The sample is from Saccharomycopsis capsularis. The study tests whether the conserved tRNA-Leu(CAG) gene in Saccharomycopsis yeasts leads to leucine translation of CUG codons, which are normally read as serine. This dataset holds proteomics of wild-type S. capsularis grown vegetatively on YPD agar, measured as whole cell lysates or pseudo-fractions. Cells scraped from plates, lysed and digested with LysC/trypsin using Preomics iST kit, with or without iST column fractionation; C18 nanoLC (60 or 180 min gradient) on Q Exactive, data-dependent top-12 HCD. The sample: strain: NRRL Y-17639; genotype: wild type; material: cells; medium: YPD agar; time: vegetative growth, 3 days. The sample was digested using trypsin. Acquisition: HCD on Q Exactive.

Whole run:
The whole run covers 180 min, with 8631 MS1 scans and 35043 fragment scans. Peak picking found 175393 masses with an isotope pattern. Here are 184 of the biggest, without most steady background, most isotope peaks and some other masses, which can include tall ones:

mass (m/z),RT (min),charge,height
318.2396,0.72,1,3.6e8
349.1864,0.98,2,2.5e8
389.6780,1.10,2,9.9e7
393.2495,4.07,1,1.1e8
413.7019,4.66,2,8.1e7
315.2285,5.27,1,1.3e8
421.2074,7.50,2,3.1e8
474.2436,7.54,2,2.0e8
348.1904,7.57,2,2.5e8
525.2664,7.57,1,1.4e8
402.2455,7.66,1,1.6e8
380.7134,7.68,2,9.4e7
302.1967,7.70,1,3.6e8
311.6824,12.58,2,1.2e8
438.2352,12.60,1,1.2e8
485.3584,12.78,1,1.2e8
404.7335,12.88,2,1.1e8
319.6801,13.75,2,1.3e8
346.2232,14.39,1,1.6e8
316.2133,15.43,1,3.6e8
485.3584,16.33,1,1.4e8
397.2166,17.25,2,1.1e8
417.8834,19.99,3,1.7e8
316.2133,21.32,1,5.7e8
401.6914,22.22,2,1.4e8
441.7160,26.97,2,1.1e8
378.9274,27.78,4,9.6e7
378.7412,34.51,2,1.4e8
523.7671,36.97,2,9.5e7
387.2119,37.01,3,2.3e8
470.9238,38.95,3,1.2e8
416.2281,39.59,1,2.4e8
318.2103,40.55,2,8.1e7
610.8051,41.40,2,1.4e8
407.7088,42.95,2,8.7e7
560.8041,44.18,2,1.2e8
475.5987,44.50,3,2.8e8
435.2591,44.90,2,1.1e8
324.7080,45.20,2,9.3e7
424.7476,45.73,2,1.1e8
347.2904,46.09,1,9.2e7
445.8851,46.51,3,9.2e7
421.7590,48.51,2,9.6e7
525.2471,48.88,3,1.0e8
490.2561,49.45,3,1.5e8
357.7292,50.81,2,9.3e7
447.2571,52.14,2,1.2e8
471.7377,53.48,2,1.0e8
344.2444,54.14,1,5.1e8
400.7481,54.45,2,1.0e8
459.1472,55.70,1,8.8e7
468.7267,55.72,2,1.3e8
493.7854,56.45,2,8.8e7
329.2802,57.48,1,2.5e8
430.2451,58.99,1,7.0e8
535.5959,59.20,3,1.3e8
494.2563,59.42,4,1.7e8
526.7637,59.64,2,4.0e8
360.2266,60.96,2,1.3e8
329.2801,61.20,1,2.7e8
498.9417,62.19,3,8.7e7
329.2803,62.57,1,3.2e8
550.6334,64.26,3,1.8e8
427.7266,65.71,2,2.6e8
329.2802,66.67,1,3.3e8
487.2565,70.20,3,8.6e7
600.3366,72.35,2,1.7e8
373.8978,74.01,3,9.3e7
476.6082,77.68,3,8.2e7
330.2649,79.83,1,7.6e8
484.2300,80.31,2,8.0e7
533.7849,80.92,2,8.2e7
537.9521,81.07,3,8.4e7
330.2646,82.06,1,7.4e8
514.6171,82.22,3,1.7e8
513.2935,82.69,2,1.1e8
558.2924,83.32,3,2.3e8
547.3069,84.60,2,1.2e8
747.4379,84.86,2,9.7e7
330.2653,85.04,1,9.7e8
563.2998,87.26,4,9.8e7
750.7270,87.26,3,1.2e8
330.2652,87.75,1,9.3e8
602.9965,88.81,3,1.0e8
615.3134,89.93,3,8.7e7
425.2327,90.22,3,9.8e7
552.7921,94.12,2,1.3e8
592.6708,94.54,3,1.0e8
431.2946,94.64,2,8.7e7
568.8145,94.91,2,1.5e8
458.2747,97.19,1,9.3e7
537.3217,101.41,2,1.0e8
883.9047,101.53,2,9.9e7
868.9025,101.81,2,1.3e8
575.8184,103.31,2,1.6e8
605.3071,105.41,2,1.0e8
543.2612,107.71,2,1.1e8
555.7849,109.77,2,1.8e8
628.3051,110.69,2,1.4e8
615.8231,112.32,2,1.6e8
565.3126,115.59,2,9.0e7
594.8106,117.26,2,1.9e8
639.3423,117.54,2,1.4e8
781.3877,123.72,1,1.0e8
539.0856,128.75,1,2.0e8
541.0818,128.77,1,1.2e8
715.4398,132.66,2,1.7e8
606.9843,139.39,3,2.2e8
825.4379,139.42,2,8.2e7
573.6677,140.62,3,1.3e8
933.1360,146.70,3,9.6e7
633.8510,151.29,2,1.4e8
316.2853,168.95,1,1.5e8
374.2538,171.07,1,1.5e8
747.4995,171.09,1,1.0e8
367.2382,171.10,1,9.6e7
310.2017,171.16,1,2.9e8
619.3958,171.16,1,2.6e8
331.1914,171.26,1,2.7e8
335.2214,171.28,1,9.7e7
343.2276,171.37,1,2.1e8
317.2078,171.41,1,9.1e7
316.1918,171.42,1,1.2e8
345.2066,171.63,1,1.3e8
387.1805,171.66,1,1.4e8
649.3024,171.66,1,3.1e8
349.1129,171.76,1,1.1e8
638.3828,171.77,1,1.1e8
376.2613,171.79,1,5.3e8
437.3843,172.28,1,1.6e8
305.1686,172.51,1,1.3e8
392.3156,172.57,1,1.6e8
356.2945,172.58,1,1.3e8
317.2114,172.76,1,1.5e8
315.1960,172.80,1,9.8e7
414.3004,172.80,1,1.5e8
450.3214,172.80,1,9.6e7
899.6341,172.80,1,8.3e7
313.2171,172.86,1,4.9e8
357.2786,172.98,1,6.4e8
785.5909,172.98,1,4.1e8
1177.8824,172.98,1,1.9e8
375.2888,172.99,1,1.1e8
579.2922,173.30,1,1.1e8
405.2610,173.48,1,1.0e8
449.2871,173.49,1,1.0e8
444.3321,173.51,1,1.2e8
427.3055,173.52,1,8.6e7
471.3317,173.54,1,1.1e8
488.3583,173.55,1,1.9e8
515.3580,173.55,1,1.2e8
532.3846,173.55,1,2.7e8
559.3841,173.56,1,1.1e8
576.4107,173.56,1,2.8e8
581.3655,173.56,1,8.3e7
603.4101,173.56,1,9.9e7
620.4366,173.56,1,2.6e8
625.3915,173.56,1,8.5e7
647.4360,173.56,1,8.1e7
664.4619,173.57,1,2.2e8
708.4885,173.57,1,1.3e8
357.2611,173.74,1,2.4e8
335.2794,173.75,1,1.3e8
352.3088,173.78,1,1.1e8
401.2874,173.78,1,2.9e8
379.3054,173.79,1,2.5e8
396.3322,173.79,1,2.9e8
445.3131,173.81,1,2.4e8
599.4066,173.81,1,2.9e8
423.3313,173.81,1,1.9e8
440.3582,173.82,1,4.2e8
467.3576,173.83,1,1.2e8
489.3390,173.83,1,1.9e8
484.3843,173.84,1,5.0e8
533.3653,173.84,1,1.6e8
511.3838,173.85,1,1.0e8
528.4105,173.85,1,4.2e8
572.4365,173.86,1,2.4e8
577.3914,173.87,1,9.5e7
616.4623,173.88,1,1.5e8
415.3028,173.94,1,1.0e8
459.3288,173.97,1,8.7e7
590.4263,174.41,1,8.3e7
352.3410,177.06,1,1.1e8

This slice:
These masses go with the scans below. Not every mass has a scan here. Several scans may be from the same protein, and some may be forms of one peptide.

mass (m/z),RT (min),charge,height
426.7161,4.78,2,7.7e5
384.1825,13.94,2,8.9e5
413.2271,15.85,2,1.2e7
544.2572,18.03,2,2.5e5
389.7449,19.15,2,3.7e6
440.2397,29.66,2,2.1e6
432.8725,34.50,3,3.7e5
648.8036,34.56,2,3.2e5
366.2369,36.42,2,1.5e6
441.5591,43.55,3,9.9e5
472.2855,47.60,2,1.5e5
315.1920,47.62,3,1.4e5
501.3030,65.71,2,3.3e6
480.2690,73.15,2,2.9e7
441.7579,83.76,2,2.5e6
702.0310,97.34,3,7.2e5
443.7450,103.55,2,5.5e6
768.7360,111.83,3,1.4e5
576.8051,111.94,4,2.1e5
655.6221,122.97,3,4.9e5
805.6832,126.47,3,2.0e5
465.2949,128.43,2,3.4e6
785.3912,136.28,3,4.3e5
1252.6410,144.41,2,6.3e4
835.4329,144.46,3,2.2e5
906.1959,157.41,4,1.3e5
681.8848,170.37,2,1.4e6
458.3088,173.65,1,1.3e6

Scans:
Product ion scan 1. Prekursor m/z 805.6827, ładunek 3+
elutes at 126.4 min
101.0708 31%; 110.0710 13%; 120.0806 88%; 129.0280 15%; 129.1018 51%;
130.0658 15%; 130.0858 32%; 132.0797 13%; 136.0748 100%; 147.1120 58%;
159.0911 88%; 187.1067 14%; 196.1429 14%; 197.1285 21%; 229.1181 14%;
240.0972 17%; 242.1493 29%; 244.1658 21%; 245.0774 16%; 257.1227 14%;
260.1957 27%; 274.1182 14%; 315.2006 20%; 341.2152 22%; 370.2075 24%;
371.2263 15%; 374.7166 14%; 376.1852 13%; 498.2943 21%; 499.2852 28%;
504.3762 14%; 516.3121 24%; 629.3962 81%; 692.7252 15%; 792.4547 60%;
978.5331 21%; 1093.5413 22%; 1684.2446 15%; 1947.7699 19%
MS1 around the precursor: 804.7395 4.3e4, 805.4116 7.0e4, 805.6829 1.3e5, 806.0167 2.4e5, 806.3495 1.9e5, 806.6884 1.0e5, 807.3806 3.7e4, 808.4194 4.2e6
Ion assignments: 629.3962 (y6), 315.2006 (y6++), 110.0710 (immonium H)
Best hit: KEGDDHVEDDDGEGGDDVGARAR as its M+1 isotope
Chance of being right: 60%
Next best: anything else - 40%
Source protein: Formin (DASC09_034830, A0AAV5QMZ1, Saccharomycopsis crataegensis), if the peptide is right

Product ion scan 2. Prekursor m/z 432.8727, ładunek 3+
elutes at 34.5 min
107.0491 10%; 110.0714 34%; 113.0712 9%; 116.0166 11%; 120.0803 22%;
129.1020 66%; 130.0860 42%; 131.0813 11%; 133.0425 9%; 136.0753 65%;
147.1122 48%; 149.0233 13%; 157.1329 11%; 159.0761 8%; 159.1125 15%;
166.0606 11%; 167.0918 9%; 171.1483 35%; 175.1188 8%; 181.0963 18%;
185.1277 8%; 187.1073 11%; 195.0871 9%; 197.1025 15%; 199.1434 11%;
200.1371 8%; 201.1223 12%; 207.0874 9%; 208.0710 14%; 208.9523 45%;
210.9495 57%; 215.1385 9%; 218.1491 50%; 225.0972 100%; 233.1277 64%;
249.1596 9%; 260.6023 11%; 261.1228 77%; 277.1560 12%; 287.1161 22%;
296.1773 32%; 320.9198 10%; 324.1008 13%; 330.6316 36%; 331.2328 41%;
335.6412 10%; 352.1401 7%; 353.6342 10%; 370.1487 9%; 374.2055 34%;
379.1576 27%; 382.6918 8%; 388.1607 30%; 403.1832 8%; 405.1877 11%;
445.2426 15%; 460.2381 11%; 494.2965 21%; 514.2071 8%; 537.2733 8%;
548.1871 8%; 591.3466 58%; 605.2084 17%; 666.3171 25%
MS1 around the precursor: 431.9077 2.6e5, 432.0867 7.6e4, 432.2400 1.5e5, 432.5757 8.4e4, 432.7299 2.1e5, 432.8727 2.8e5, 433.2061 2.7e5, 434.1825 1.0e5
Ion assignments: 147.1122 (y1 +K), 218.1491 (y2 +A), 331.2328 (y3 +L), 494.2965 (y4 +Y), 591.3466 (y5 +P), 296.1773 (y5++), 225.0972 (b2 +SH), 388.1607 (b3 +Y), 548.1871 (b4 +C(+57.02)), 605.2084 (b5 +G), 353.6342 (b6++ +T), 129.1020 (y1-H2O), 130.0860 (y1-NH3), 200.1371 (y2-H2O), 201.1223 (y2-NH3), 207.0874 (b2-H2O), 370.1487 (b3-H2O), 197.1025 (a2), 131.0813 (int. GT-CO), 157.1329 (int. LA-CO), 159.0761 (int. GT), 185.1277 (int. LA), 233.1277 (int. PY-CO), 249.1596 (int. YL-CO), 261.1228 (int. PY), 277.1560 (int. YL), 324.1008 (int. YC(+57.02)), 374.2055 (int. PYL), 445.2426 (int. PYLA), 110.0714 (immonium H), 133.0425 (immonium C(cam)), 136.0753 (immonium Y)
Best hit: SHYC(+57.02)GTPYLAK
Chance of being right: 99%
Next best: none close
Source protein: Vacuolar protein sorting-associated protein 1 (DASC09_013730, A0AAV5QIS5, Saccharomycopsis crataegensis)

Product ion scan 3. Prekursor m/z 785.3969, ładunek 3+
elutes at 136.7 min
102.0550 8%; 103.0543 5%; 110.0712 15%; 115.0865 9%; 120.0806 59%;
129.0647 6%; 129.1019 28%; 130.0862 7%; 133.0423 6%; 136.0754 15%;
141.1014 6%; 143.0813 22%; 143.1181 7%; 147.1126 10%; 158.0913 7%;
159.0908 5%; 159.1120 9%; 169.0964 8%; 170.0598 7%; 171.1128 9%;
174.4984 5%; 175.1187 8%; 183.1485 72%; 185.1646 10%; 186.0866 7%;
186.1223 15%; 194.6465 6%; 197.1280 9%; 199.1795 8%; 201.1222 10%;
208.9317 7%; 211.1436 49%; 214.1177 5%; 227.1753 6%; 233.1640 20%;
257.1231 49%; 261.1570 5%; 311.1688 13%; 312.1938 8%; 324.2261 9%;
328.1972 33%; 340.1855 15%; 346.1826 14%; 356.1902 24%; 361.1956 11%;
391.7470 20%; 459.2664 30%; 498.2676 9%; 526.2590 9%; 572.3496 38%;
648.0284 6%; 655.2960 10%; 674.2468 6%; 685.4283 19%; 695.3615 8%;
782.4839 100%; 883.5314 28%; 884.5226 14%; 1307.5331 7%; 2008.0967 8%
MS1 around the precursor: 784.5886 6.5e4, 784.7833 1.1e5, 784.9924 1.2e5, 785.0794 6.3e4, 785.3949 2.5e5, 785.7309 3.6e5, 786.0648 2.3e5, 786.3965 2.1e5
Ion assignments: 175.1187 (y1 +R), 346.1826 (y3 +NG), 459.2664 (y4 +I), 572.3496 (y5 +L), 685.4283 (y6 +L), 782.4839 (y7 +P), 391.7470 (y7++), 883.5314 (y8 +T), 143.0813 (b2 +AA), 257.1231 (b3 +N), 356.1902 (b4 +V), 695.3615 (b7 +PIE), 158.0913 (y1-NH3), 115.0865 (a2), 328.1972 (a4), 311.1688 (int. NVP), 324.2261 (int. PLL), 340.1855 (int. PIE), 102.0550 (immonium E), 133.0423 (immonium C(cam)), 159.0908 (immonium W)
Best hit: AANVPIEWESC(+57.02)DVTPLLINGR
Chance of being right: 99%
Next best: none close
Source protein: Isocitrate dehydrogenase [NAD] subunit 2, mitochondrial (DASC09_009100, A0AAV5QGK1, Saccharomycopsis crataegensis)

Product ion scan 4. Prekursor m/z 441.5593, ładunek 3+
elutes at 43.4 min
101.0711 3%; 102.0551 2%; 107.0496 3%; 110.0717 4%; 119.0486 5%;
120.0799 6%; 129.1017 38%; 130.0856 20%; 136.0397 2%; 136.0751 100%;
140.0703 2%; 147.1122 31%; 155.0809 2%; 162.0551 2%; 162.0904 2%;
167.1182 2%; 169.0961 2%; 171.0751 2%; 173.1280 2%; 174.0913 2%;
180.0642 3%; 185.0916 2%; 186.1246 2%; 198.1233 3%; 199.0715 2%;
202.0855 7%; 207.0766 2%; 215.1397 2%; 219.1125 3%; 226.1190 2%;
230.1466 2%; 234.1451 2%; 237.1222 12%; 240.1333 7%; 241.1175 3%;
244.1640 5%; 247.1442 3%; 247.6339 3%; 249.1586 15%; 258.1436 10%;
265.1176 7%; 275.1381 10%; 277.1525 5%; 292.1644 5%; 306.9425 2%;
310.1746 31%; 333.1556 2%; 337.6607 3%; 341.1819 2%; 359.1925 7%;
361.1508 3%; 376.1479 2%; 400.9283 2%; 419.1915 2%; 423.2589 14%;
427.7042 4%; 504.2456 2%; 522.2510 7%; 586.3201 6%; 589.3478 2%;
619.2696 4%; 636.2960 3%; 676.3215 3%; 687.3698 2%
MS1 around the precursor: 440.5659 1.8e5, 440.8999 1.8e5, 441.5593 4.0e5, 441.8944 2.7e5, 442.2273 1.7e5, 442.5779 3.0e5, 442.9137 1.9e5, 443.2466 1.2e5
Ion assignments: 147.1122 (y1 +K), 310.1746 (y2 +Y), 423.2589 (y3 +I), 586.3201 (y4 +Y), 687.3698 (y5 +T), 258.1436 (b2 +KE), 359.1925 (b3 +T), 522.2510 (b4 +Y), 636.2960 (b5 +N), 129.1017 (y1-H2O), 130.0856 (y1-NH3), 292.1644 (y2-H2O), 240.1333 (b2-H2O), 241.1175 (b2-NH3), 341.1819 (b3-H2O), 504.2456 (b4-H2O), 619.2696 (b5-NH3), 230.1466 (a2), 237.1222 (int. TY-CO), 249.1586 (int. YI-CO), 265.1176 (int. TY), 277.1525 (int. YI), 102.0551 (immonium E), 136.0751 (immonium Y)
Best hit: KETYNTYIYK
Chance of being right: 99%
Next best: none close
Source protein: Histone H2B (DASC09_058670, A0AAV5QUR4, Saccharomycopsis crataegensis)

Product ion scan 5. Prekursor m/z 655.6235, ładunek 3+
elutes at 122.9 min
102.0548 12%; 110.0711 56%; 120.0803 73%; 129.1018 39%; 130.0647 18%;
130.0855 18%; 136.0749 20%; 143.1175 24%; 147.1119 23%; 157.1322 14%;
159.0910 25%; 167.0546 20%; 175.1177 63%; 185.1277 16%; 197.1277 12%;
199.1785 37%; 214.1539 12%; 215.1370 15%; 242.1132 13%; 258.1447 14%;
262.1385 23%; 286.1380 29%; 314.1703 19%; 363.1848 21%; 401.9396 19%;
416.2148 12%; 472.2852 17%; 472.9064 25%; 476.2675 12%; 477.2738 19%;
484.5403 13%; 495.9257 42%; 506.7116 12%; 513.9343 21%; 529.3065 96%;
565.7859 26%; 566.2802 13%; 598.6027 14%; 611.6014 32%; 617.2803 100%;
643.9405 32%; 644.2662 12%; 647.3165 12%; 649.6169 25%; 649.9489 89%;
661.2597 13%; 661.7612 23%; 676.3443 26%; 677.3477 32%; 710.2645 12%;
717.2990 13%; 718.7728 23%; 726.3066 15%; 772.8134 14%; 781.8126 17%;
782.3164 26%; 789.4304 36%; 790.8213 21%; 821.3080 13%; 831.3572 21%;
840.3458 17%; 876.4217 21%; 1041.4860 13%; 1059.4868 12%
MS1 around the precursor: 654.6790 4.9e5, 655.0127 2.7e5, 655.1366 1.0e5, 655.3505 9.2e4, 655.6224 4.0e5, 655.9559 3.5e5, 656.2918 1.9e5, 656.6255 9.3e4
Ion assignments: no assignments
Best hit: no confident match

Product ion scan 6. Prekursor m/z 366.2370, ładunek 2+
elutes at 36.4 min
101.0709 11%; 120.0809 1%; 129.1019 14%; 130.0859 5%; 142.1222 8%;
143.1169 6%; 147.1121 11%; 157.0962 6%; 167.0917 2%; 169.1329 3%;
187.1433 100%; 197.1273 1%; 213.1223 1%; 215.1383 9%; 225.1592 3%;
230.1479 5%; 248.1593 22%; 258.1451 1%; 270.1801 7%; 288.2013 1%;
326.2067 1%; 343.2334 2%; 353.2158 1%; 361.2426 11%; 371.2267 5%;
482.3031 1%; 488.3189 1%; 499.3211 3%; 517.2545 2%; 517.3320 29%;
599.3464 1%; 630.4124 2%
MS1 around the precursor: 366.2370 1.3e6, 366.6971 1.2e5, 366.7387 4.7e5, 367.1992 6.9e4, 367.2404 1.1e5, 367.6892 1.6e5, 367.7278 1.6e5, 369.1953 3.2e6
Ion assignments: 147.1121 (y1 +K), 248.1593 (y2 +T), 361.2426 (y3 +L), 517.3320 (y5 +GV), 630.4124 (y6 +I), 215.1383 (b2 +TI), 371.2267 (b4 +GV), 129.1019 (y1-H2O), 130.0859 (y1-NH3), 230.1479 (y2-H2O), 343.2334 (y3-H2O), 499.3211 (y5-H2O), 197.1273 (b2-H2O), 353.2158 (b4-H2O), 187.1433 (a2), 157.0962 (int. GV), 270.1801 (int. IGV)
Best hit: TIGVLTK
Chance of being right: 85%
Next best: anything else - 15%
Source protein: Vacuolar protein sorting-associated protein 1 (DASC09_013730, A0AAV5QIS5, Saccharomycopsis crataegensis)

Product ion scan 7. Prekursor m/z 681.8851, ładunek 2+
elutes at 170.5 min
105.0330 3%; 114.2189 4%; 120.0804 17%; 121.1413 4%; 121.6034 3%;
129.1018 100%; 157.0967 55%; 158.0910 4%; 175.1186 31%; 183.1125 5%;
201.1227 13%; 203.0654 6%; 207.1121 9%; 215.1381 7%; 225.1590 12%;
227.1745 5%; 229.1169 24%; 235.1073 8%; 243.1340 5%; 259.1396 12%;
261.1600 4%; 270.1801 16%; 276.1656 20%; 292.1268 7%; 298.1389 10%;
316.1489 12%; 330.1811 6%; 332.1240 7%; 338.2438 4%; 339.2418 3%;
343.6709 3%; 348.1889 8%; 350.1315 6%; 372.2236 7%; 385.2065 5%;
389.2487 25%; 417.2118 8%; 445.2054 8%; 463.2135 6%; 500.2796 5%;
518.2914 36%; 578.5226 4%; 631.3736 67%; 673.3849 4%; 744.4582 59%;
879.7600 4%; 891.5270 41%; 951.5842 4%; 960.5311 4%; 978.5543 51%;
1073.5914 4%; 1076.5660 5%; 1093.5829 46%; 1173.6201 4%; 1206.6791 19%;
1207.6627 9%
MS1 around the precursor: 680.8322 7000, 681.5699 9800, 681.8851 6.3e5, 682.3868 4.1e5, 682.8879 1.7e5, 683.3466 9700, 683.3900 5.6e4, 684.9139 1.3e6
Ion assignments: no assignments
Best hit: no confident match

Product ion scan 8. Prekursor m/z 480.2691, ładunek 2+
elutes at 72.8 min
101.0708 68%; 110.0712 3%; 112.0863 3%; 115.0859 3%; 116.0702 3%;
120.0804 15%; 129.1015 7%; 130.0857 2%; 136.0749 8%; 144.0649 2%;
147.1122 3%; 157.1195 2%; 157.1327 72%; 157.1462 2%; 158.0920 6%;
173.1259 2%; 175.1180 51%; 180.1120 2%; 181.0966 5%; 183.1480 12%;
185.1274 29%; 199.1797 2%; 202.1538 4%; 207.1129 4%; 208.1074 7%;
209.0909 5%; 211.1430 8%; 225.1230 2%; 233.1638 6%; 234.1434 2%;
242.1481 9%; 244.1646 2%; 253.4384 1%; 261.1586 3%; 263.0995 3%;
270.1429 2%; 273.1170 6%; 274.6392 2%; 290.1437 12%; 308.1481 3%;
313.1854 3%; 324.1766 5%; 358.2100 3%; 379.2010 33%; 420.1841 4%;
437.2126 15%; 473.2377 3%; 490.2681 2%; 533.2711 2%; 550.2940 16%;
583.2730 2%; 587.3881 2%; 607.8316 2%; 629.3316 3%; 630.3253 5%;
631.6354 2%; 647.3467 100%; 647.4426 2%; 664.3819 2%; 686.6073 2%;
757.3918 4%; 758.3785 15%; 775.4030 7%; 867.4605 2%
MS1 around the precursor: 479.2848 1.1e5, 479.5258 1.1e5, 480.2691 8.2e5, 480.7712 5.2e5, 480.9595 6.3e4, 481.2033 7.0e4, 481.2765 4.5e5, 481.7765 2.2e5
Ion assignments: 175.1180 (y1 +R), 290.1437 (y2 +D), 437.2126 (y3 +F), 550.2940 (y4 +L), 647.3467 (y5 +P), 324.1766 (y5++), 775.4030 (y6 +Q), 185.1274 (b2 +AL), 313.1854 (b3 +Q), 158.0920 (y1-NH3), 273.1170 (y2-NH3), 420.1841 (y3-NH3), 533.2711 (y4-NH3), 629.3316 (y5-H2O), 630.3253 (y5-NH3), 757.3918 (y6-H2O), 758.3785 (y6-NH3), 379.2010 (y6-H2O++), 157.1327 (a2), 183.1480 (int. PL-CO), 211.1430 (int. PL), 233.1638 (int. LF-CO), 242.1481 (int. LQ), 261.1586 (int. LF), 263.0995 (int. FD), 358.2100 (int. PLF), 473.2377 (int. PLFD), 101.0708 (immonium Q), 112.0863 (immonium R-NH3), 120.0804 (immonium F)
Best hit: ALQPLFDR
Chance of being right: 99%
Next best: none close
Source protein: Hsp10 protein (DASC09_005420, A0AAV5QEZ1, Saccharomycopsis crataegensis)

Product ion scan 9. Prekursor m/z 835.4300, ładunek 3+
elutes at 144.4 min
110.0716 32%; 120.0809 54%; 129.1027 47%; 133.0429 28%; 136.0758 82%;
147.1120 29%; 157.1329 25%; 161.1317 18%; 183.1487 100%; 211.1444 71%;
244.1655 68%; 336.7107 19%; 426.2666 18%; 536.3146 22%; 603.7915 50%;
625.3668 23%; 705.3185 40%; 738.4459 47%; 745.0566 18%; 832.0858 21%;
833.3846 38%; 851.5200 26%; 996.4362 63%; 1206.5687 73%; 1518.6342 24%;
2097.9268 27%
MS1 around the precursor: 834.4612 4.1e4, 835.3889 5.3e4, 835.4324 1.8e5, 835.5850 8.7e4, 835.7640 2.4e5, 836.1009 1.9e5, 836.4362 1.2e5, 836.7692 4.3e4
Ion assignments: 147.1120 (y1 +K), 244.1655 (y2 +P), 705.3185 (y6), 833.3846 (y7 +Q), 996.4362 (y8 +Y), 1206.5687 (y10 +PL), 603.7915 (y10++), 625.3668 (b8), 738.4459 (b9 +L), 851.5200 (b10 +I), 129.1027 (y1-H2O), 157.1329 (a2), 183.1487 (int. IP-CO), 211.1444 (int. IP), 133.0429 (immonium C(cam)), 136.0758 (immonium Y)
Best hit: AIGGLGVGLISSC(+57.02)IPLYQAEC(+57.02)TPK
Chance of being right: 90%
Next best: none close
Source protein: Major facilitator superfamily (MFS) profile domain-containing protein (DASC09_061700, A0AAV5QVU0, Saccharomycopsis crataegensis)

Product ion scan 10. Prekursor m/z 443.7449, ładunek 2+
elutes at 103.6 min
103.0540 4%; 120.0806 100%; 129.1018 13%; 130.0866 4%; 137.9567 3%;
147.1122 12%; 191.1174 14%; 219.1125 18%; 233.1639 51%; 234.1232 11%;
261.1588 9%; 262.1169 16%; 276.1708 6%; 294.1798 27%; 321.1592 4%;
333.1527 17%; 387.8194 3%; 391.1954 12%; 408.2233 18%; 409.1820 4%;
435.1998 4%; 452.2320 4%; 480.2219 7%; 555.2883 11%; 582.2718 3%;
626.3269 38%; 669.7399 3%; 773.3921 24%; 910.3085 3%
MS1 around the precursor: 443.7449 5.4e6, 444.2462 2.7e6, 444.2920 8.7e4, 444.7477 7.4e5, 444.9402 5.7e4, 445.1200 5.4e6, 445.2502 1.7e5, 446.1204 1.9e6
Ion assignments: 147.1122 (y1 +K), 294.1798 (y2 +F), 408.2233 (y3 +N), 555.2883 (y4 +F), 626.3269 (y5 +A), 773.3921 (y6 +F), 261.1588 (b2 +IF), 129.1018 (y1-H2O), 130.0866 (y1-NH3), 276.1708 (y2-H2O), 391.1954 (y3-NH3), 233.1639 (a2), 191.1174 (int. FA-CO), 219.1125 (int. FA), 234.1232 (int. FN-CO), 262.1169 (int. FN), 333.1527 (int. AFN), 409.1820 (int. FNF), 480.2219 (int. FAFN), 120.0806 (immonium F)
Best hit: IFAFNFK
Chance of being right: 99%
Next best: none close
Source protein: glucan endo-1,3-beta-D-glucosidase (DASC09_055250, A0AAV5QTZ9, Saccharomycopsis crataegensis)

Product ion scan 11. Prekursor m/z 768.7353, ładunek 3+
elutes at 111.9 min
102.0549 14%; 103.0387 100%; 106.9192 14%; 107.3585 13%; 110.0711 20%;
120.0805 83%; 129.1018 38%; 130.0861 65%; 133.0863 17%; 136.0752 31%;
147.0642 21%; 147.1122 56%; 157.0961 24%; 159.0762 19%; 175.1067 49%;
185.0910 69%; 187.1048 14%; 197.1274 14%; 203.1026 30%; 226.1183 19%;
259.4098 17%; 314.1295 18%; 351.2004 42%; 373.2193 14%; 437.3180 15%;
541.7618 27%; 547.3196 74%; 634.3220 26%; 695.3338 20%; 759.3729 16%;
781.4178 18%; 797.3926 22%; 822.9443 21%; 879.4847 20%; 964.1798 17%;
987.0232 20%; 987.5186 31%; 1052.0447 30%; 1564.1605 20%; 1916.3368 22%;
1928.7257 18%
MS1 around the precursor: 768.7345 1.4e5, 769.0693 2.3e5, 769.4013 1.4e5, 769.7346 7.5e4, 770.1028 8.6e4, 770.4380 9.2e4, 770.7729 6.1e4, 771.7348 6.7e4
Ion assignments: 147.1122 (y1 +K), 351.2004 (y3 +GF), 547.3196 (y5 +PV), 781.4178 (y7 +SF), 822.9443 (y15++), 879.4847 (y16++ +L), 987.0232 (y18++ +SQ), 203.1026 (b2 +TT), 541.7618 (b9++), 129.1018 (y1-H2O), 130.0861 (y1-NH3), 185.0910 (b2-H2O), 314.1295 (b3-H2O), 175.1067 (a2), 157.0961 (int. VG), 159.0762 (int. AS), 197.1274 (int. PV), 102.0549 (immonium E), 110.0711 (immonium H), 120.0805 (immonium F), 987.5186 (y18++ isotope)
Best hit: TTESQLHRELASGLSFPVGFK
Chance of being right: 99%
Next best: none close
Source protein: Phospho-2-dehydro-3-deoxyheptonate aldolase (DASC09_002700, A0AAV5QEU8, Saccharomycopsis crataegensis)

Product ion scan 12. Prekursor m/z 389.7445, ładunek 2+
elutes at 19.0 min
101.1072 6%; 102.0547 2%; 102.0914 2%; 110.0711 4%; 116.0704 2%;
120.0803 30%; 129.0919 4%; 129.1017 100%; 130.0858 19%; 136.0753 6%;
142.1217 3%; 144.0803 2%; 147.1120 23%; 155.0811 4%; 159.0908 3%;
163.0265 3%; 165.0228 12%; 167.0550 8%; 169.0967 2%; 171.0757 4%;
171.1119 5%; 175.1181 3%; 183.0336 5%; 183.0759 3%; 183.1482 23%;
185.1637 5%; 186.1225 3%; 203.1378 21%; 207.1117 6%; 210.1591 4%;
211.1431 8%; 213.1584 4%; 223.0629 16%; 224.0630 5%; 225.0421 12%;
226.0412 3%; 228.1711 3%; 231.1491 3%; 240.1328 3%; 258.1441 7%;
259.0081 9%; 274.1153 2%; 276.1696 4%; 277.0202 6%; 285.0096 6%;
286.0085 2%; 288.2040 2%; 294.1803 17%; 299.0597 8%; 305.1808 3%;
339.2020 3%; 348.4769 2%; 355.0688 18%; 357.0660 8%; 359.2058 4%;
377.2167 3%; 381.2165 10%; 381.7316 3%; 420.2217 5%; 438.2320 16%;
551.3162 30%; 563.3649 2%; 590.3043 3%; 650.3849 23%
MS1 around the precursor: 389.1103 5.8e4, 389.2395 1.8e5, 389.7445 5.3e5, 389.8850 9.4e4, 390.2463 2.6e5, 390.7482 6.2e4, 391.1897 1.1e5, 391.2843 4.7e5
Ion assignments: 147.1120 (y1 +K), 294.1803 (y2 +F), 381.2165 (y3 +S), 438.2320 (y4 +G), 551.3162 (y5 +I), 650.3849 (y6 +V), 228.1711 (b2 +KV), 129.1017 (y1-H2O), 130.0858 (y1-NH3), 276.1696 (y2-H2O), 420.2217 (y4-H2O), 210.1591 (b2-H2O), 211.1431 (b2-NH3), 101.1072 (a1), 240.1328 (int. IGS-H2O), 258.1441 (int. IGS), 120.0803 (immonium F)
Best hit: KVIGSFK
Chance of being right: 99%
Next best: none close
Source protein: Translationally-controlled tumor protein homolog (DASC09_011160, A0AAV5QGK0, Saccharomycopsis crataegensis)

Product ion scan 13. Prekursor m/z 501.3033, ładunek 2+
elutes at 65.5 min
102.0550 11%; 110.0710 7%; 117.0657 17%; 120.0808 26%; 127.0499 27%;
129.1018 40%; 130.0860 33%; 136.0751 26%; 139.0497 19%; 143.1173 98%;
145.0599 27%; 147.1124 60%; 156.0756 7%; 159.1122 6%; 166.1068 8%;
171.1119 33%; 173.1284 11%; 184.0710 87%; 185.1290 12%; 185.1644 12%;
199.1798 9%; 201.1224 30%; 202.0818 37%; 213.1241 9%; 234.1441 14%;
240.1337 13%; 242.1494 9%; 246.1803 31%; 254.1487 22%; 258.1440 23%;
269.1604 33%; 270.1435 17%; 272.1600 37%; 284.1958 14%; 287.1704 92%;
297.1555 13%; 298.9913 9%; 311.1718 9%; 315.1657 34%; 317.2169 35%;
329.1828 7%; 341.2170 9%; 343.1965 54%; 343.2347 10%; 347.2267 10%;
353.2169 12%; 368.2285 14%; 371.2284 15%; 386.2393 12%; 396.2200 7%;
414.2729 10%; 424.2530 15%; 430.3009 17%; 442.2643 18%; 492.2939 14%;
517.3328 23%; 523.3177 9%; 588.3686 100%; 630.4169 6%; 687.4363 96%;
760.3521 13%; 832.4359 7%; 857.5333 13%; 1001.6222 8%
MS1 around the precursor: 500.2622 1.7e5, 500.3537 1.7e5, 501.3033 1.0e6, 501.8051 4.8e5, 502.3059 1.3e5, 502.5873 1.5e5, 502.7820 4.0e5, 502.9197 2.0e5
Ion assignments: 147.1124 (y1 +K), 246.1803 (y2 +V), 317.2169 (y3 +A), 430.3009 (y4 +I), 517.3328 (y5 +S), 588.3686 (y6 +A), 687.4363 (y7 +V), 145.0599 (b2 +GS), 202.0818 (b3 +G), 315.1657 (b4 +L), 129.1018 (y1-H2O), 130.0860 (y1-NH3), 127.0499 (b2-H2O), 184.0710 (b3-H2O), 297.1555 (b4-H2O), 396.2200 (b5-H2O), 117.0657 (a2), 287.1704 (a4), 492.2939 (parent-H2O++), 143.1173 (int. GL-CO), 171.1119 (int. GL), 173.1284 (int. SI-CO), 185.1290 (int. IA), 201.1224 (int. SI), 240.1337 (int. SGL-H2O), 254.1487 (int. ASI-H2O), 258.1440 (int. SGL), 272.1600 (int. ASI), 284.1958 (int. LVA), 341.2170 (int. GLVA), 343.1965 (int. ASIA), 371.2284 (int. LVAS)
Best hit: GSGLVASIAVK
Chance of being right: 99%
Next best: none close
Source protein: Small ribosomal subunit protein uS5 (DASC09_004760, A0AAV5QEY5, Saccharomycopsis crataegensis)

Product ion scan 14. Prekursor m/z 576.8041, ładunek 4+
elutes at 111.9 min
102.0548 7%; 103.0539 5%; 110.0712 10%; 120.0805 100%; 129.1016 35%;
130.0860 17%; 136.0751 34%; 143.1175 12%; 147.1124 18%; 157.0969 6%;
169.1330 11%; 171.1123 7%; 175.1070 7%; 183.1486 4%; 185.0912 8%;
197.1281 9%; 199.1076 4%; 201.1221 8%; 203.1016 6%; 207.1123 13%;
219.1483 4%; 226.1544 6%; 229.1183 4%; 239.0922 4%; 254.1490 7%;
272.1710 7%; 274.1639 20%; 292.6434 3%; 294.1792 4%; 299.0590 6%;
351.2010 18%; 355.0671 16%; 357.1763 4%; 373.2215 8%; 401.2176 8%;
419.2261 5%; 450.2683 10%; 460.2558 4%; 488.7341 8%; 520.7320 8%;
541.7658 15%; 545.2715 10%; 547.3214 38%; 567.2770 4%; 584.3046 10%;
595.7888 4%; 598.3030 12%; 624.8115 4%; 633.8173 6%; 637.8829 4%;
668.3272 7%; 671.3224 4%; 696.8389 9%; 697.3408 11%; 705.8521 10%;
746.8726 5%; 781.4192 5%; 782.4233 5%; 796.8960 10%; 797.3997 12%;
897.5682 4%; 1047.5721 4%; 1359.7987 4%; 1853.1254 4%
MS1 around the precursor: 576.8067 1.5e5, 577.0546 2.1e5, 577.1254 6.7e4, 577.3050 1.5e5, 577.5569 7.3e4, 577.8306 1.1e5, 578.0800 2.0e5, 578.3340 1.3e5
The same neutral mass as scan 11, in a different charge state and at about the same time. Recurring here: scan 11's b2, b9++, y1, y3, y5 and y7.
Ion assignments: 147.1124 (y1 +K), 294.1792 (y2 +F), 351.2010 (y3 +G), 450.2683 (y4 +V), 547.3214 (y5 +P), 274.1639 (y5++), 781.4192 (y7 +SF), 203.1016 (b2 +TT), 541.7658 (b9++), 598.3030 (b10++ +L), 633.8173 (b11++ +A), 705.8521 (b13++ +SG), 129.1016 (y1-H2O), 130.0860 (y1-NH3), 185.0912 (b2-H2O), 624.8115 (b11-H2O++), 668.3272 (b12-H2O++), 696.8389 (b13-H2O++), 697.3408 (b13-NH3++), 796.8960 (b15-H2O++), 797.3997 (b15-NH3++), 175.1070 (a2), 143.1175 (int. GL-CO), 157.0969 (int. VG), 169.1330 (int. PV-CO), 171.1123 (int. GL), 197.1281 (int. PV), 201.1221 (int. LS), 254.1490 (int. PVG), 401.2176 (int. FPVG), 102.0548 (immonium E), 110.0712 (immonium H), 120.0805 (immonium F), 782.4233 (y7 isotope)
Best hit: TTESQLHRELASGLSFPVGFK
Chance of being right: 99%
Next best: none close
Source protein: Phospho-2-dehydro-3-deoxyheptonate aldolase (DASC09_002700, A0AAV5QEU8, Saccharomycopsis crataegensis)

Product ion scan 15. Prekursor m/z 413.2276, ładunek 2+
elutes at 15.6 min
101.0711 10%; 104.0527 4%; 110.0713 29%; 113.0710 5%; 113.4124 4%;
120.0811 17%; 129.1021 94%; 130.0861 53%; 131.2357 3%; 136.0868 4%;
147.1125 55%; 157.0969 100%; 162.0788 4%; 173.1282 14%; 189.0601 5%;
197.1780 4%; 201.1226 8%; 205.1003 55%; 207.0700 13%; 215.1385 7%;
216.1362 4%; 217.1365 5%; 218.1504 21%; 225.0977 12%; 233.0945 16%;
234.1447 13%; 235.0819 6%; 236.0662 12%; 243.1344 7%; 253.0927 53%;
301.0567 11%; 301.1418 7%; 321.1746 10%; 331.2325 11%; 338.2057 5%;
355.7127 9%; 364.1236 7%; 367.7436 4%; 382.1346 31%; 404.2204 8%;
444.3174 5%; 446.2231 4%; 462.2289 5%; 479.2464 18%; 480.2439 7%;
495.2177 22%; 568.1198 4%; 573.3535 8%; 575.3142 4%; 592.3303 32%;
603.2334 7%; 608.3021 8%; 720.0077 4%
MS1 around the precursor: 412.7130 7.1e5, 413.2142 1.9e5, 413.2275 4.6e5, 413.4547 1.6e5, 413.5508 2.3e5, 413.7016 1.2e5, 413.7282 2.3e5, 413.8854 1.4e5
Ion assignments: 147.1125 (y1 +K), 218.1504 (y2 +A), 331.2325 (y3 +L), 444.3174 (y4 +I), 573.3535 (y5 +E), 355.7127 (y6++ +H), 253.0927 (b2 +DH), 382.1346 (b3 +E), 495.2177 (b4 +I), 608.3021 (b5 +L), 129.1021 (y1-H2O), 130.0861 (y1-NH3), 201.1226 (y2-NH3), 235.0819 (b2-H2O), 364.1236 (b3-H2O), 225.0977 (a2), 404.2204 (parent-H2O++), 110.0713 (immonium H)
Best hit: DHEILAK
Chance of being right: 99%
Next best: none close
Source protein: Hsp10 protein (DASC09_005420, A0AAV5QEZ1, Saccharomycopsis crataegensis)

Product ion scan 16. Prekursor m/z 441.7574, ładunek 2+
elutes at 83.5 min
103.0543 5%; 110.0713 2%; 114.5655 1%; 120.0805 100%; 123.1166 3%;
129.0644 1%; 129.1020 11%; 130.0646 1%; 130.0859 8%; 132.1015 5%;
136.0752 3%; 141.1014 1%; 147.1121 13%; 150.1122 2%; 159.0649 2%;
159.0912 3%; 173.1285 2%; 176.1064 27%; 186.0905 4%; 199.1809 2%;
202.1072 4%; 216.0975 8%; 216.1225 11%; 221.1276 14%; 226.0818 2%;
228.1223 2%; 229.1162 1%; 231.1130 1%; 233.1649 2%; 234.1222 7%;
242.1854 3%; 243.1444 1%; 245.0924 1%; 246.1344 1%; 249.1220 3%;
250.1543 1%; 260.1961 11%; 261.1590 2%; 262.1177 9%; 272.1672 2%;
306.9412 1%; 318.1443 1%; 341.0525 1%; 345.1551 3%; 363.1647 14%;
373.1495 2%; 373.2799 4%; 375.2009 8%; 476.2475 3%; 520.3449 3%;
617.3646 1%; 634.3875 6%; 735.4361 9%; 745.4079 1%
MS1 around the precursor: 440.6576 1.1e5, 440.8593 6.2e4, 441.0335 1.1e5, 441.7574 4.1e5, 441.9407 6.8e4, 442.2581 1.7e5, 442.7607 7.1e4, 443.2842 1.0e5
Ion assignments: 147.1121 (y1 +K), 260.1961 (y2 +L), 373.2799 (y3 +I), 520.3449 (y4 +F), 634.3875 (y5 +N), 735.4361 (y6 +T), 249.1220 (b2 +FT), 363.1647 (b3 +N), 129.1020 (y1-H2O), 130.0859 (y1-NH3), 242.1854 (y2-H2O), 617.3646 (y5-NH3), 231.1130 (b2-H2O), 345.1551 (b3-H2O), 221.1276 (a2), 216.0975 (int. TN), 233.1649 (int. FI-CO), 234.1222 (int. NF-CO), 261.1590 (int. FI), 262.1177 (int. NF), 375.2009 (int. NFI), 476.2475 (int. TNFI), 120.0805 (immonium F)
Best hit: FTNFILK
Chance of being right: 99%
Next best: none close
Source protein: Tda3 protein (DASC09_015790, A0AAV5QHN8, Saccharomycopsis crataegensis)

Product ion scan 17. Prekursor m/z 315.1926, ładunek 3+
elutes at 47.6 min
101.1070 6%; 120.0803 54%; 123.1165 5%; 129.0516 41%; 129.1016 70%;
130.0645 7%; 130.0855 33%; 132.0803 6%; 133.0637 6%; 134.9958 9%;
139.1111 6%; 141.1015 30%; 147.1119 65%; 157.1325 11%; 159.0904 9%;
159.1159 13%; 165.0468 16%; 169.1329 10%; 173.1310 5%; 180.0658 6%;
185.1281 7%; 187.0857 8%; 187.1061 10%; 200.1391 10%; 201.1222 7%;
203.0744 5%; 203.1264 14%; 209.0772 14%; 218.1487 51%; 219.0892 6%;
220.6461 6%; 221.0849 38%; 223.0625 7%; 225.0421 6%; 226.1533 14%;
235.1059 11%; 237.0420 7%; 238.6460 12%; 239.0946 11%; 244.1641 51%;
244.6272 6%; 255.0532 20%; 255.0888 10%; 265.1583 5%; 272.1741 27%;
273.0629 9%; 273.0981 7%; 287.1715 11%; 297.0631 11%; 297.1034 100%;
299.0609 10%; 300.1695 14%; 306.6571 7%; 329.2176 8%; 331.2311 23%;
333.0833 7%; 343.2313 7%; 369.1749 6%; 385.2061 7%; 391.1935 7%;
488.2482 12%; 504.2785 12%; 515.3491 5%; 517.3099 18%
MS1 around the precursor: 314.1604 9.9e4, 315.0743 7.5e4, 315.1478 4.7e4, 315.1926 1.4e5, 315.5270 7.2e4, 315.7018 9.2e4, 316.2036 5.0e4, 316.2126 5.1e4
Ion assignments: 147.1119 (y1 +K), 244.1641 (y2 +P), 343.2313 (y3 +V), 220.6461 (y4++ +P), 185.1281 (y5+++ +L), 391.1935 (b3 +KFD), 504.2785 (b4 +L), 129.1016 (y1-H2O), 130.0855 (y1-NH3), 226.1533 (y2-H2O), 101.1070 (a1), 120.0803 (immonium F)
Best hit: KFDLPVPK
Chance of being right: 99%
Next best: none close
Source protein: Pre-mRNA-splicing factor CEF1 (DASC09_037420, A0AAV5QNM7, Saccharomycopsis crataegensis)

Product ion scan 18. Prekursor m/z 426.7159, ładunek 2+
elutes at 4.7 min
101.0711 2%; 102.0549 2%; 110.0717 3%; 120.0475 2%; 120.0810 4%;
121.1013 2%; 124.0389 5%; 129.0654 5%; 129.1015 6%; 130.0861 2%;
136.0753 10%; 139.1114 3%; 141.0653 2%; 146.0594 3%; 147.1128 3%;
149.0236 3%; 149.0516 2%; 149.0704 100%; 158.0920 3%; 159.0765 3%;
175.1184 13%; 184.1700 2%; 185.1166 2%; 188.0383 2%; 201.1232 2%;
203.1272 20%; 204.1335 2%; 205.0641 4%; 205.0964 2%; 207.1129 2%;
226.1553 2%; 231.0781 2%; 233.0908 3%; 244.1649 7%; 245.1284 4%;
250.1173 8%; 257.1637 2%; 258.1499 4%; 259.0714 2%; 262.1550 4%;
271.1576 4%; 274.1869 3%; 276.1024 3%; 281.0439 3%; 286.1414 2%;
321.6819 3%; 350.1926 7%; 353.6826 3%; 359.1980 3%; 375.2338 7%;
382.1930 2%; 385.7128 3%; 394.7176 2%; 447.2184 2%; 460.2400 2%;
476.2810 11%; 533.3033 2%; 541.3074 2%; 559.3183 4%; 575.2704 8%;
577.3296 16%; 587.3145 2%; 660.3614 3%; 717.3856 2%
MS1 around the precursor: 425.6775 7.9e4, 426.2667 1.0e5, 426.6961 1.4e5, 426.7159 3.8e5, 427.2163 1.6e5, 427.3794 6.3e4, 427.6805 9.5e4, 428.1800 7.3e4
Ion assignments: 175.1184 (y1 +R), 274.1869 (y2 +V), 375.2338 (y3 +T), 476.2810 (y4 +T), 577.3296 (y5 +T), 129.0654 (b2 +AG), 276.1024 (b3 +M(+15.99)), 158.0920 (y1-NH3), 559.3183 (y5-H2O), 660.3614 (y6-CH4SO), 353.6826 (y6-H2O++), 717.3856 (y7-CH4SO), 382.1930 (y7-H2O++), 101.0711 (a2), 394.7176 (parent-CH4SO++)
Best hit: AGM(+15.99)TTTVR
Chance of being right: 99%
Next best: none close
Source protein: Large ribosomal subunit protein uL3 (DASC09_044400, A0AAV5QS49, Saccharomycopsis crataegensis)

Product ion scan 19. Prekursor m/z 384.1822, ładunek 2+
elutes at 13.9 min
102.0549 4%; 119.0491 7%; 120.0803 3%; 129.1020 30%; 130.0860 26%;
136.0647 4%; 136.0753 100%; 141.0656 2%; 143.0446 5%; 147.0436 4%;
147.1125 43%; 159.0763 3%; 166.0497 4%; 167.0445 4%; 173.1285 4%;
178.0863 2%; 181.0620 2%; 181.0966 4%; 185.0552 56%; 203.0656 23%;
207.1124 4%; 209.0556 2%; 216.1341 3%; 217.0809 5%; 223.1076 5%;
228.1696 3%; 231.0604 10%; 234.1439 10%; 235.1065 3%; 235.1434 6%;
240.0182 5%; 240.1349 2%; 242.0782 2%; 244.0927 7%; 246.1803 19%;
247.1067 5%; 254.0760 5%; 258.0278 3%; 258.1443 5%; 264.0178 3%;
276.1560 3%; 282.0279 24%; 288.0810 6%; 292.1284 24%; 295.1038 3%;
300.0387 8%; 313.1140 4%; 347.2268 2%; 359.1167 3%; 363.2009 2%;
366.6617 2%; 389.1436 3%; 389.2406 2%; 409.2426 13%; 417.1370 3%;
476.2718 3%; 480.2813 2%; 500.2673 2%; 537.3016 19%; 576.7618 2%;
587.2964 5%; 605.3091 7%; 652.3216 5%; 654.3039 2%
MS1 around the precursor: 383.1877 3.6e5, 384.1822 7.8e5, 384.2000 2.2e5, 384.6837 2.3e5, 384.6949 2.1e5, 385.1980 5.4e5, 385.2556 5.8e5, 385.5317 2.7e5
Ion assignments: 147.1125 (y1 +K), 246.1803 (y2 +V), 480.2813 (y4 +SF), 537.3016 (y5 +G), 652.3216 (y6 +D), 231.0604 (b2 +DD), 288.0810 (b3 +G), 129.1020 (y1-H2O), 130.0860 (y1-NH3), 228.1696 (y2-H2O), 203.0656 (a2), 292.1284 (int. GSF), 120.0803 (immonium F)
Best hit: DDGSFVK
Chance of being right: 75%
Next best: anything else - 25%
Source protein: Ribosomal 60S subunit protein L10 (DASC09_018710, A0AAV5QIV4, Saccharomycopsis crataegensis), if the peptide is right

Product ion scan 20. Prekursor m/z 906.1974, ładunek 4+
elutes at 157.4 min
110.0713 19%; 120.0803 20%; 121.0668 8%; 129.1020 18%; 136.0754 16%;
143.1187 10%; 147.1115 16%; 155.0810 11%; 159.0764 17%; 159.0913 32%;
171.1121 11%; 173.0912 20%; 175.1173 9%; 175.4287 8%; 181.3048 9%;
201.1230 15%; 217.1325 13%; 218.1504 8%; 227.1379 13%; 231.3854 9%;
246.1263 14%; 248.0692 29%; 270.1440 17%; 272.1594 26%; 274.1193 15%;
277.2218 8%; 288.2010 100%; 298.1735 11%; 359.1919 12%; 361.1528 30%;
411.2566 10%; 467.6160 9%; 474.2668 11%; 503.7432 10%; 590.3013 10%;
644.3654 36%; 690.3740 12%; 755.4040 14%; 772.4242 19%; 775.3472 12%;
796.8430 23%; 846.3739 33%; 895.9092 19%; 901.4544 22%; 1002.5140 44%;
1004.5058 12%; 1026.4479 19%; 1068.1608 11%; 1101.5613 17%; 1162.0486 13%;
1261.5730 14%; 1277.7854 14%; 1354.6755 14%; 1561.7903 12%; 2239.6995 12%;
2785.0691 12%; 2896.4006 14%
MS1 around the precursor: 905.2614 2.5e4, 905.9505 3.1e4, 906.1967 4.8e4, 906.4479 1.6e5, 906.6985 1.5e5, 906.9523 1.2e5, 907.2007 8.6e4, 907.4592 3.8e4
Ion assignments: 175.1173 (y1 +R), 288.2010 (y2 +L), 474.2668 (y4 +AD), 644.3654 (y6 +GL), 772.4242 (y7 +Q), 901.4544 (y8 +E), 1002.5140 (y9 +T), 159.0764 (b2 +TG), 272.1594 (b3 +I), 359.1919 (b4 +S), 755.4040 (y7-NH3), 361.1528 (int. ISC(+57.02)), 110.0713 (immonium H), 120.0803 (immonium F)
Best hit: TGISC(+57.02)VVPFASHVDQTEHDLDVIVTEQGLADLR
Chance of being right: 90%
Next best: none close
Source protein: Acetyl-CoA hydrolase (DASC09_051350, A0AAV5QSB4, Saccharomycopsis crataegensis)

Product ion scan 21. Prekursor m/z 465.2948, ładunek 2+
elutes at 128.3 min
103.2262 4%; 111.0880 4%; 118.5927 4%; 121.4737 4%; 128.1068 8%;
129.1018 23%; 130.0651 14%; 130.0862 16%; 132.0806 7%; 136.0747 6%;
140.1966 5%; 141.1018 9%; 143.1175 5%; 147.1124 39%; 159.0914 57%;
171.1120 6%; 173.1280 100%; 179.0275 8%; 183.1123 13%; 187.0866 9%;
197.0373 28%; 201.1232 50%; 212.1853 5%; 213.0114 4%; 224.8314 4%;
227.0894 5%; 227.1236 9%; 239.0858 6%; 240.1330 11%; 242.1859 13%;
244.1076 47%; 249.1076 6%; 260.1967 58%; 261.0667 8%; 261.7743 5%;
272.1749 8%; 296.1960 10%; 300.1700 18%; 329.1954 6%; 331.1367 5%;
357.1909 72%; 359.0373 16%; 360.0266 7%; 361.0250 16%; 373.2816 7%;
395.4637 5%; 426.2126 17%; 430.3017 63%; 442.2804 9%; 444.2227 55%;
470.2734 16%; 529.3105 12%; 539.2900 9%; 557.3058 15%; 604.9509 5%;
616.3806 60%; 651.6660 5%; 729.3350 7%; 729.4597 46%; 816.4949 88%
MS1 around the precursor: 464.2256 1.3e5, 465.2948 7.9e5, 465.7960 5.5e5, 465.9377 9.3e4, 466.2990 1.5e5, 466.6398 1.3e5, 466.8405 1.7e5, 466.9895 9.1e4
Ion assignments: 147.1124 (y1 +K), 260.1967 (y2 +L), 373.2816 (y3 +I), 430.3017 (y4 +G), 616.3806 (y5 +W), 729.4597 (y6 +L), 816.4949 (y7 +S), 201.1232 (b2 +IS), 557.3058 (b5 +LWG), 129.1018 (y1-H2O), 130.0862 (y1-NH3), 242.1859 (y2-H2O), 183.1123 (b2-H2O), 296.1960 (b3-H2O), 173.1280 (a2), 529.3105 (a5), 143.1175 (int. GI-CO), 171.1120 (int. GI), 244.1076 (int. WG), 272.1749 (int. LW-CO), 300.1700 (int. LW), 357.1909 (int. LWG), 444.2227 (int. SLWG), 470.2734 (int. LWGI), 159.0914 (immonium W)
Best hit: ISLWGILK
Chance of being right: 99%
Next best: none close
Source protein: Oxysterol-binding protein related protein (DASC09_052910, A0AAV5QTU9, Saccharomycopsis crataegensis)

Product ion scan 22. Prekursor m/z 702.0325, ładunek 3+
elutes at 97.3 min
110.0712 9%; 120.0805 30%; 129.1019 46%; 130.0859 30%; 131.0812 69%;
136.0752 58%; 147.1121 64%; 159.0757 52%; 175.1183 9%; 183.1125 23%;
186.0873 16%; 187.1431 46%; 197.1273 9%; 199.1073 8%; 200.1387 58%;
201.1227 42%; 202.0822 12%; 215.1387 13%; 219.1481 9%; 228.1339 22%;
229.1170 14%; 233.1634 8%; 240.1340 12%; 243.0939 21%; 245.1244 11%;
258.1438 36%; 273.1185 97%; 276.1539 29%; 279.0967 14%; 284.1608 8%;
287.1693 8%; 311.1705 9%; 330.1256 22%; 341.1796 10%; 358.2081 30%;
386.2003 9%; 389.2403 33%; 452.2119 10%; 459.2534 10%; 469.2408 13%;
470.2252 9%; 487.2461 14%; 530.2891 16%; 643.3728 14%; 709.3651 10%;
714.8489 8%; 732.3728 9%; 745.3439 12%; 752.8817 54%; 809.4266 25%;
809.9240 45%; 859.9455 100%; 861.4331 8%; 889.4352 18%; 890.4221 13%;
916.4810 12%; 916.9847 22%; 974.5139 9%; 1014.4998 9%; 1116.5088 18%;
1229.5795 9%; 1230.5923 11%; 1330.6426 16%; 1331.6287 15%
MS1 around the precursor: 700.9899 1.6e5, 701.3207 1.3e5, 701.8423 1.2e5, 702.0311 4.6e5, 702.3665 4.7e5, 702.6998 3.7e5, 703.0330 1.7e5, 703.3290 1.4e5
Ion assignments: 147.1121 (y1 +K), 276.1539 (y2 +E), 389.2403 (y3 +I), 709.3651 (y13++), 752.8817 (y14++ +S), 809.4266 (y15++ +I), 859.9455 (y16++ +T), 916.4810 (y17++ +I), 159.0757 (b2 +SA), 273.1185 (b3 +N), 386.2003 (b4 +I), 487.2461 (b5 +T), 129.1019 (y1-H2O), 130.0859 (y1-NH3), 258.1438 (y2-H2O), 452.2119 (y8-NH3++), 469.2408 (b5-H2O), 470.2252 (b5-NH3), 131.0812 (a2), 245.1244 (a3), 358.2081 (a4), 459.2534 (a5), 183.1125 (int. IS-H2O), 186.0873 (int. AN), 187.1431 (int. IT-CO), 197.1273 (int. IT-H2O), 200.1387 (int. NI-CO), 201.1227 (int. IS), 202.0822 (int. SN), 215.1387 (int. IT), 228.1339 (int. NI), 229.1170 (int. DI), 809.9240 (y15++ isotope), 916.9847 (y17++ isotope)
Best hit: SANITISNAVGRLSSEDIEK
Chance of being right: 90%
Next best: none close
Source protein: non-chaperonin molecular chaperone ATPase (DASC09_016830, A0AAV5QHV0, Saccharomycopsis crataegensis)

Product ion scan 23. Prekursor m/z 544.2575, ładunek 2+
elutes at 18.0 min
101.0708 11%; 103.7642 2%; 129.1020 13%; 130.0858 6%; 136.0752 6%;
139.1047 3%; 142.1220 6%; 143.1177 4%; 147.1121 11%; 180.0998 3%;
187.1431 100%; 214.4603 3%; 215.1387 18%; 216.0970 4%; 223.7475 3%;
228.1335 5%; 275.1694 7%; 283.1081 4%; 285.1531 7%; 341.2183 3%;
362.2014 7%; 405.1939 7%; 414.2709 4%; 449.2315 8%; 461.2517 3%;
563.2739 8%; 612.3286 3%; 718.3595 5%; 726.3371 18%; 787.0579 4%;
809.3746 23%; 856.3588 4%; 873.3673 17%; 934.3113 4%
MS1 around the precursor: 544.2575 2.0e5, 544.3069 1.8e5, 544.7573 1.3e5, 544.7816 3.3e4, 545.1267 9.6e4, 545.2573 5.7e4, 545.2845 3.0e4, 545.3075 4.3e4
Ion assignments: 147.1121 (y1 +K), 275.1694 (y3 +GA), 362.2014 (y4 +S), 449.2315 (y5 +S), 563.2739 (y6 +N), 726.3371 (y7 +Y), 873.3673 (y8 +M(+15.99)), 215.1387 (b2 +TI), 129.1020 (y1-H2O), 130.0858 (y1-NH3), 809.3746 (y8-CH4SO), 187.1431 (a2), 216.0970 (int. SGA), 136.0752 (immonium Y)
Best hit: TIM(+15.99)YNSSGAK
Chance of being right: 99%
Next best: none close
Source protein: Vacuolar protein sorting-associated protein 1 (DASC09_013730, A0AAV5QIS5, Saccharomycopsis crataegensis)

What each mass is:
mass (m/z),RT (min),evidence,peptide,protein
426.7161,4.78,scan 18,AGM(+15.99)TTTVR,Large ribosomal subunit protein uL3 (A0AAV5QS49)
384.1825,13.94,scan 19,DDGSFVK (uncertain),"Ribosomal 60S subunit protein L10 (A0AAV5QIV4), if the peptide is right"
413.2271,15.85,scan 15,DHEILAK,Hsp10 protein (A0AAV5QEZ1)
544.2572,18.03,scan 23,TIM(+15.99)YNSSGAK,Vacuolar protein sorting-associated protein 1 (A0AAV5QIS5)
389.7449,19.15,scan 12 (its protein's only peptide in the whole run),KVIGSFK,Translationally-controlled tumor protein homolog (A0AAV5QGK0) (rests on one peptide)
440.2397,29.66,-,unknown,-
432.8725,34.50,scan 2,SHYC(+57.02)GTPYLAK,Vacuolar protein sorting-associated protein 1 (A0AAV5QIS5)
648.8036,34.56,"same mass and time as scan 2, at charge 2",SHYC(+57.02)GTPYLAK,Vacuolar protein sorting-associated protein 1 (A0AAV5QIS5)
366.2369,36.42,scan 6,TIGVLTK,Vacuolar protein sorting-associated protein 1 (A0AAV5QIS5)
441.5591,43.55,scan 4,KETYNTYIYK,Histone H2B (A0AAV5QUR4)
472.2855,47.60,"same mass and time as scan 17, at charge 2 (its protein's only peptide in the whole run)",KFDLPVPK,Pre-mRNA-splicing factor CEF1 (A0AAV5QNM7) (rests on one peptide)
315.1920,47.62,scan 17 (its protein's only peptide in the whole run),KFDLPVPK,Pre-mRNA-splicing factor CEF1 (A0AAV5QNM7) (rests on one peptide)
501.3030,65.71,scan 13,GSGLVASIAVK,Small ribosomal subunit protein uS5 (A0AAV5QEY5)
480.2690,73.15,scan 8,ALQPLFDR,Hsp10 protein (A0AAV5QEZ1)
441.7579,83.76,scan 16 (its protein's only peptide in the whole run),FTNFILK,Tda3 protein (A0AAV5QHN8) (rests on one peptide)
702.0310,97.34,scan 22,SANITISNAVGRLSSEDIEK,non-chaperonin molecular chaperone ATPase (A0AAV5QHV0)
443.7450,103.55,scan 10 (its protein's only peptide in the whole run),IFAFNFK,"glucan endo-1,3-beta-D-glucosidase (A0AAV5QTZ9) (rests on one peptide)"
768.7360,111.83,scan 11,TTESQLHRELASGLSFPVGFK,Phospho-2-dehydro-3-deoxyheptonate aldolase (A0AAV5QEU8)
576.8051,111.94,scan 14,TTESQLHRELASGLSFPVGFK,Phospho-2-dehydro-3-deoxyheptonate aldolase (A0AAV5QEU8)
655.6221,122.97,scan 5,unknown,-
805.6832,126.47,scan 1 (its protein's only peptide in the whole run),KEGDDHVEDDDGEGGDDVGARAR as its M+1 isotope (uncertain),"Formin (A0AAV5QMZ1), if the peptide is right (rests on one peptide)"
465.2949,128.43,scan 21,ISLWGILK,Oxysterol-binding protein related protein (A0AAV5QTU9)
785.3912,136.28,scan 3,AANVPIEWESC(+57.02)DVTPLLINGR,"Isocitrate dehydrogenase [NAD] subunit 2, mitochondrial (A0AAV5QGK1)"
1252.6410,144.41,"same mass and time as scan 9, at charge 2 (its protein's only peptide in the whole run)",AIGGLGVGLISSC(+57.02)IPLYQAEC(+57.02)TPK,Major facilitator superfamily (MFS) profile domain-containing protein (A0AAV5QVU0) (rests on one peptide)
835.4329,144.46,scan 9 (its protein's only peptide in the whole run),AIGGLGVGLISSC(+57.02)IPLYQAEC(+57.02)TPK,Major facilitator superfamily (MFS) profile domain-containing protein (A0AAV5QVU0) (rests on one peptide)
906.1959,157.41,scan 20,TGISC(+57.02)VVPFASHVDQTEHDLDVIVTEQGLADLR,Acetyl-CoA hydrolase (A0AAV5QSB4)
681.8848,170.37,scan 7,unknown,-
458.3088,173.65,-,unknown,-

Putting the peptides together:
- Scans 2, 6 and 23: 3 peptides of Vacuolar protein sorting-associated protein 1 (DASC09_013730, A0AAV5QIS5, Saccharomycopsis crataegensis). These scans cover residues 217-223, 286-296 and 404-413 of its 681 residues.
- Scans 8 and 15: 2 peptides of Hsp10 protein (DASC09_005420, A0AAV5QEZ1, Saccharomycopsis crataegensis). These scans cover residues 10-17 and 95-101 of its 106 residues.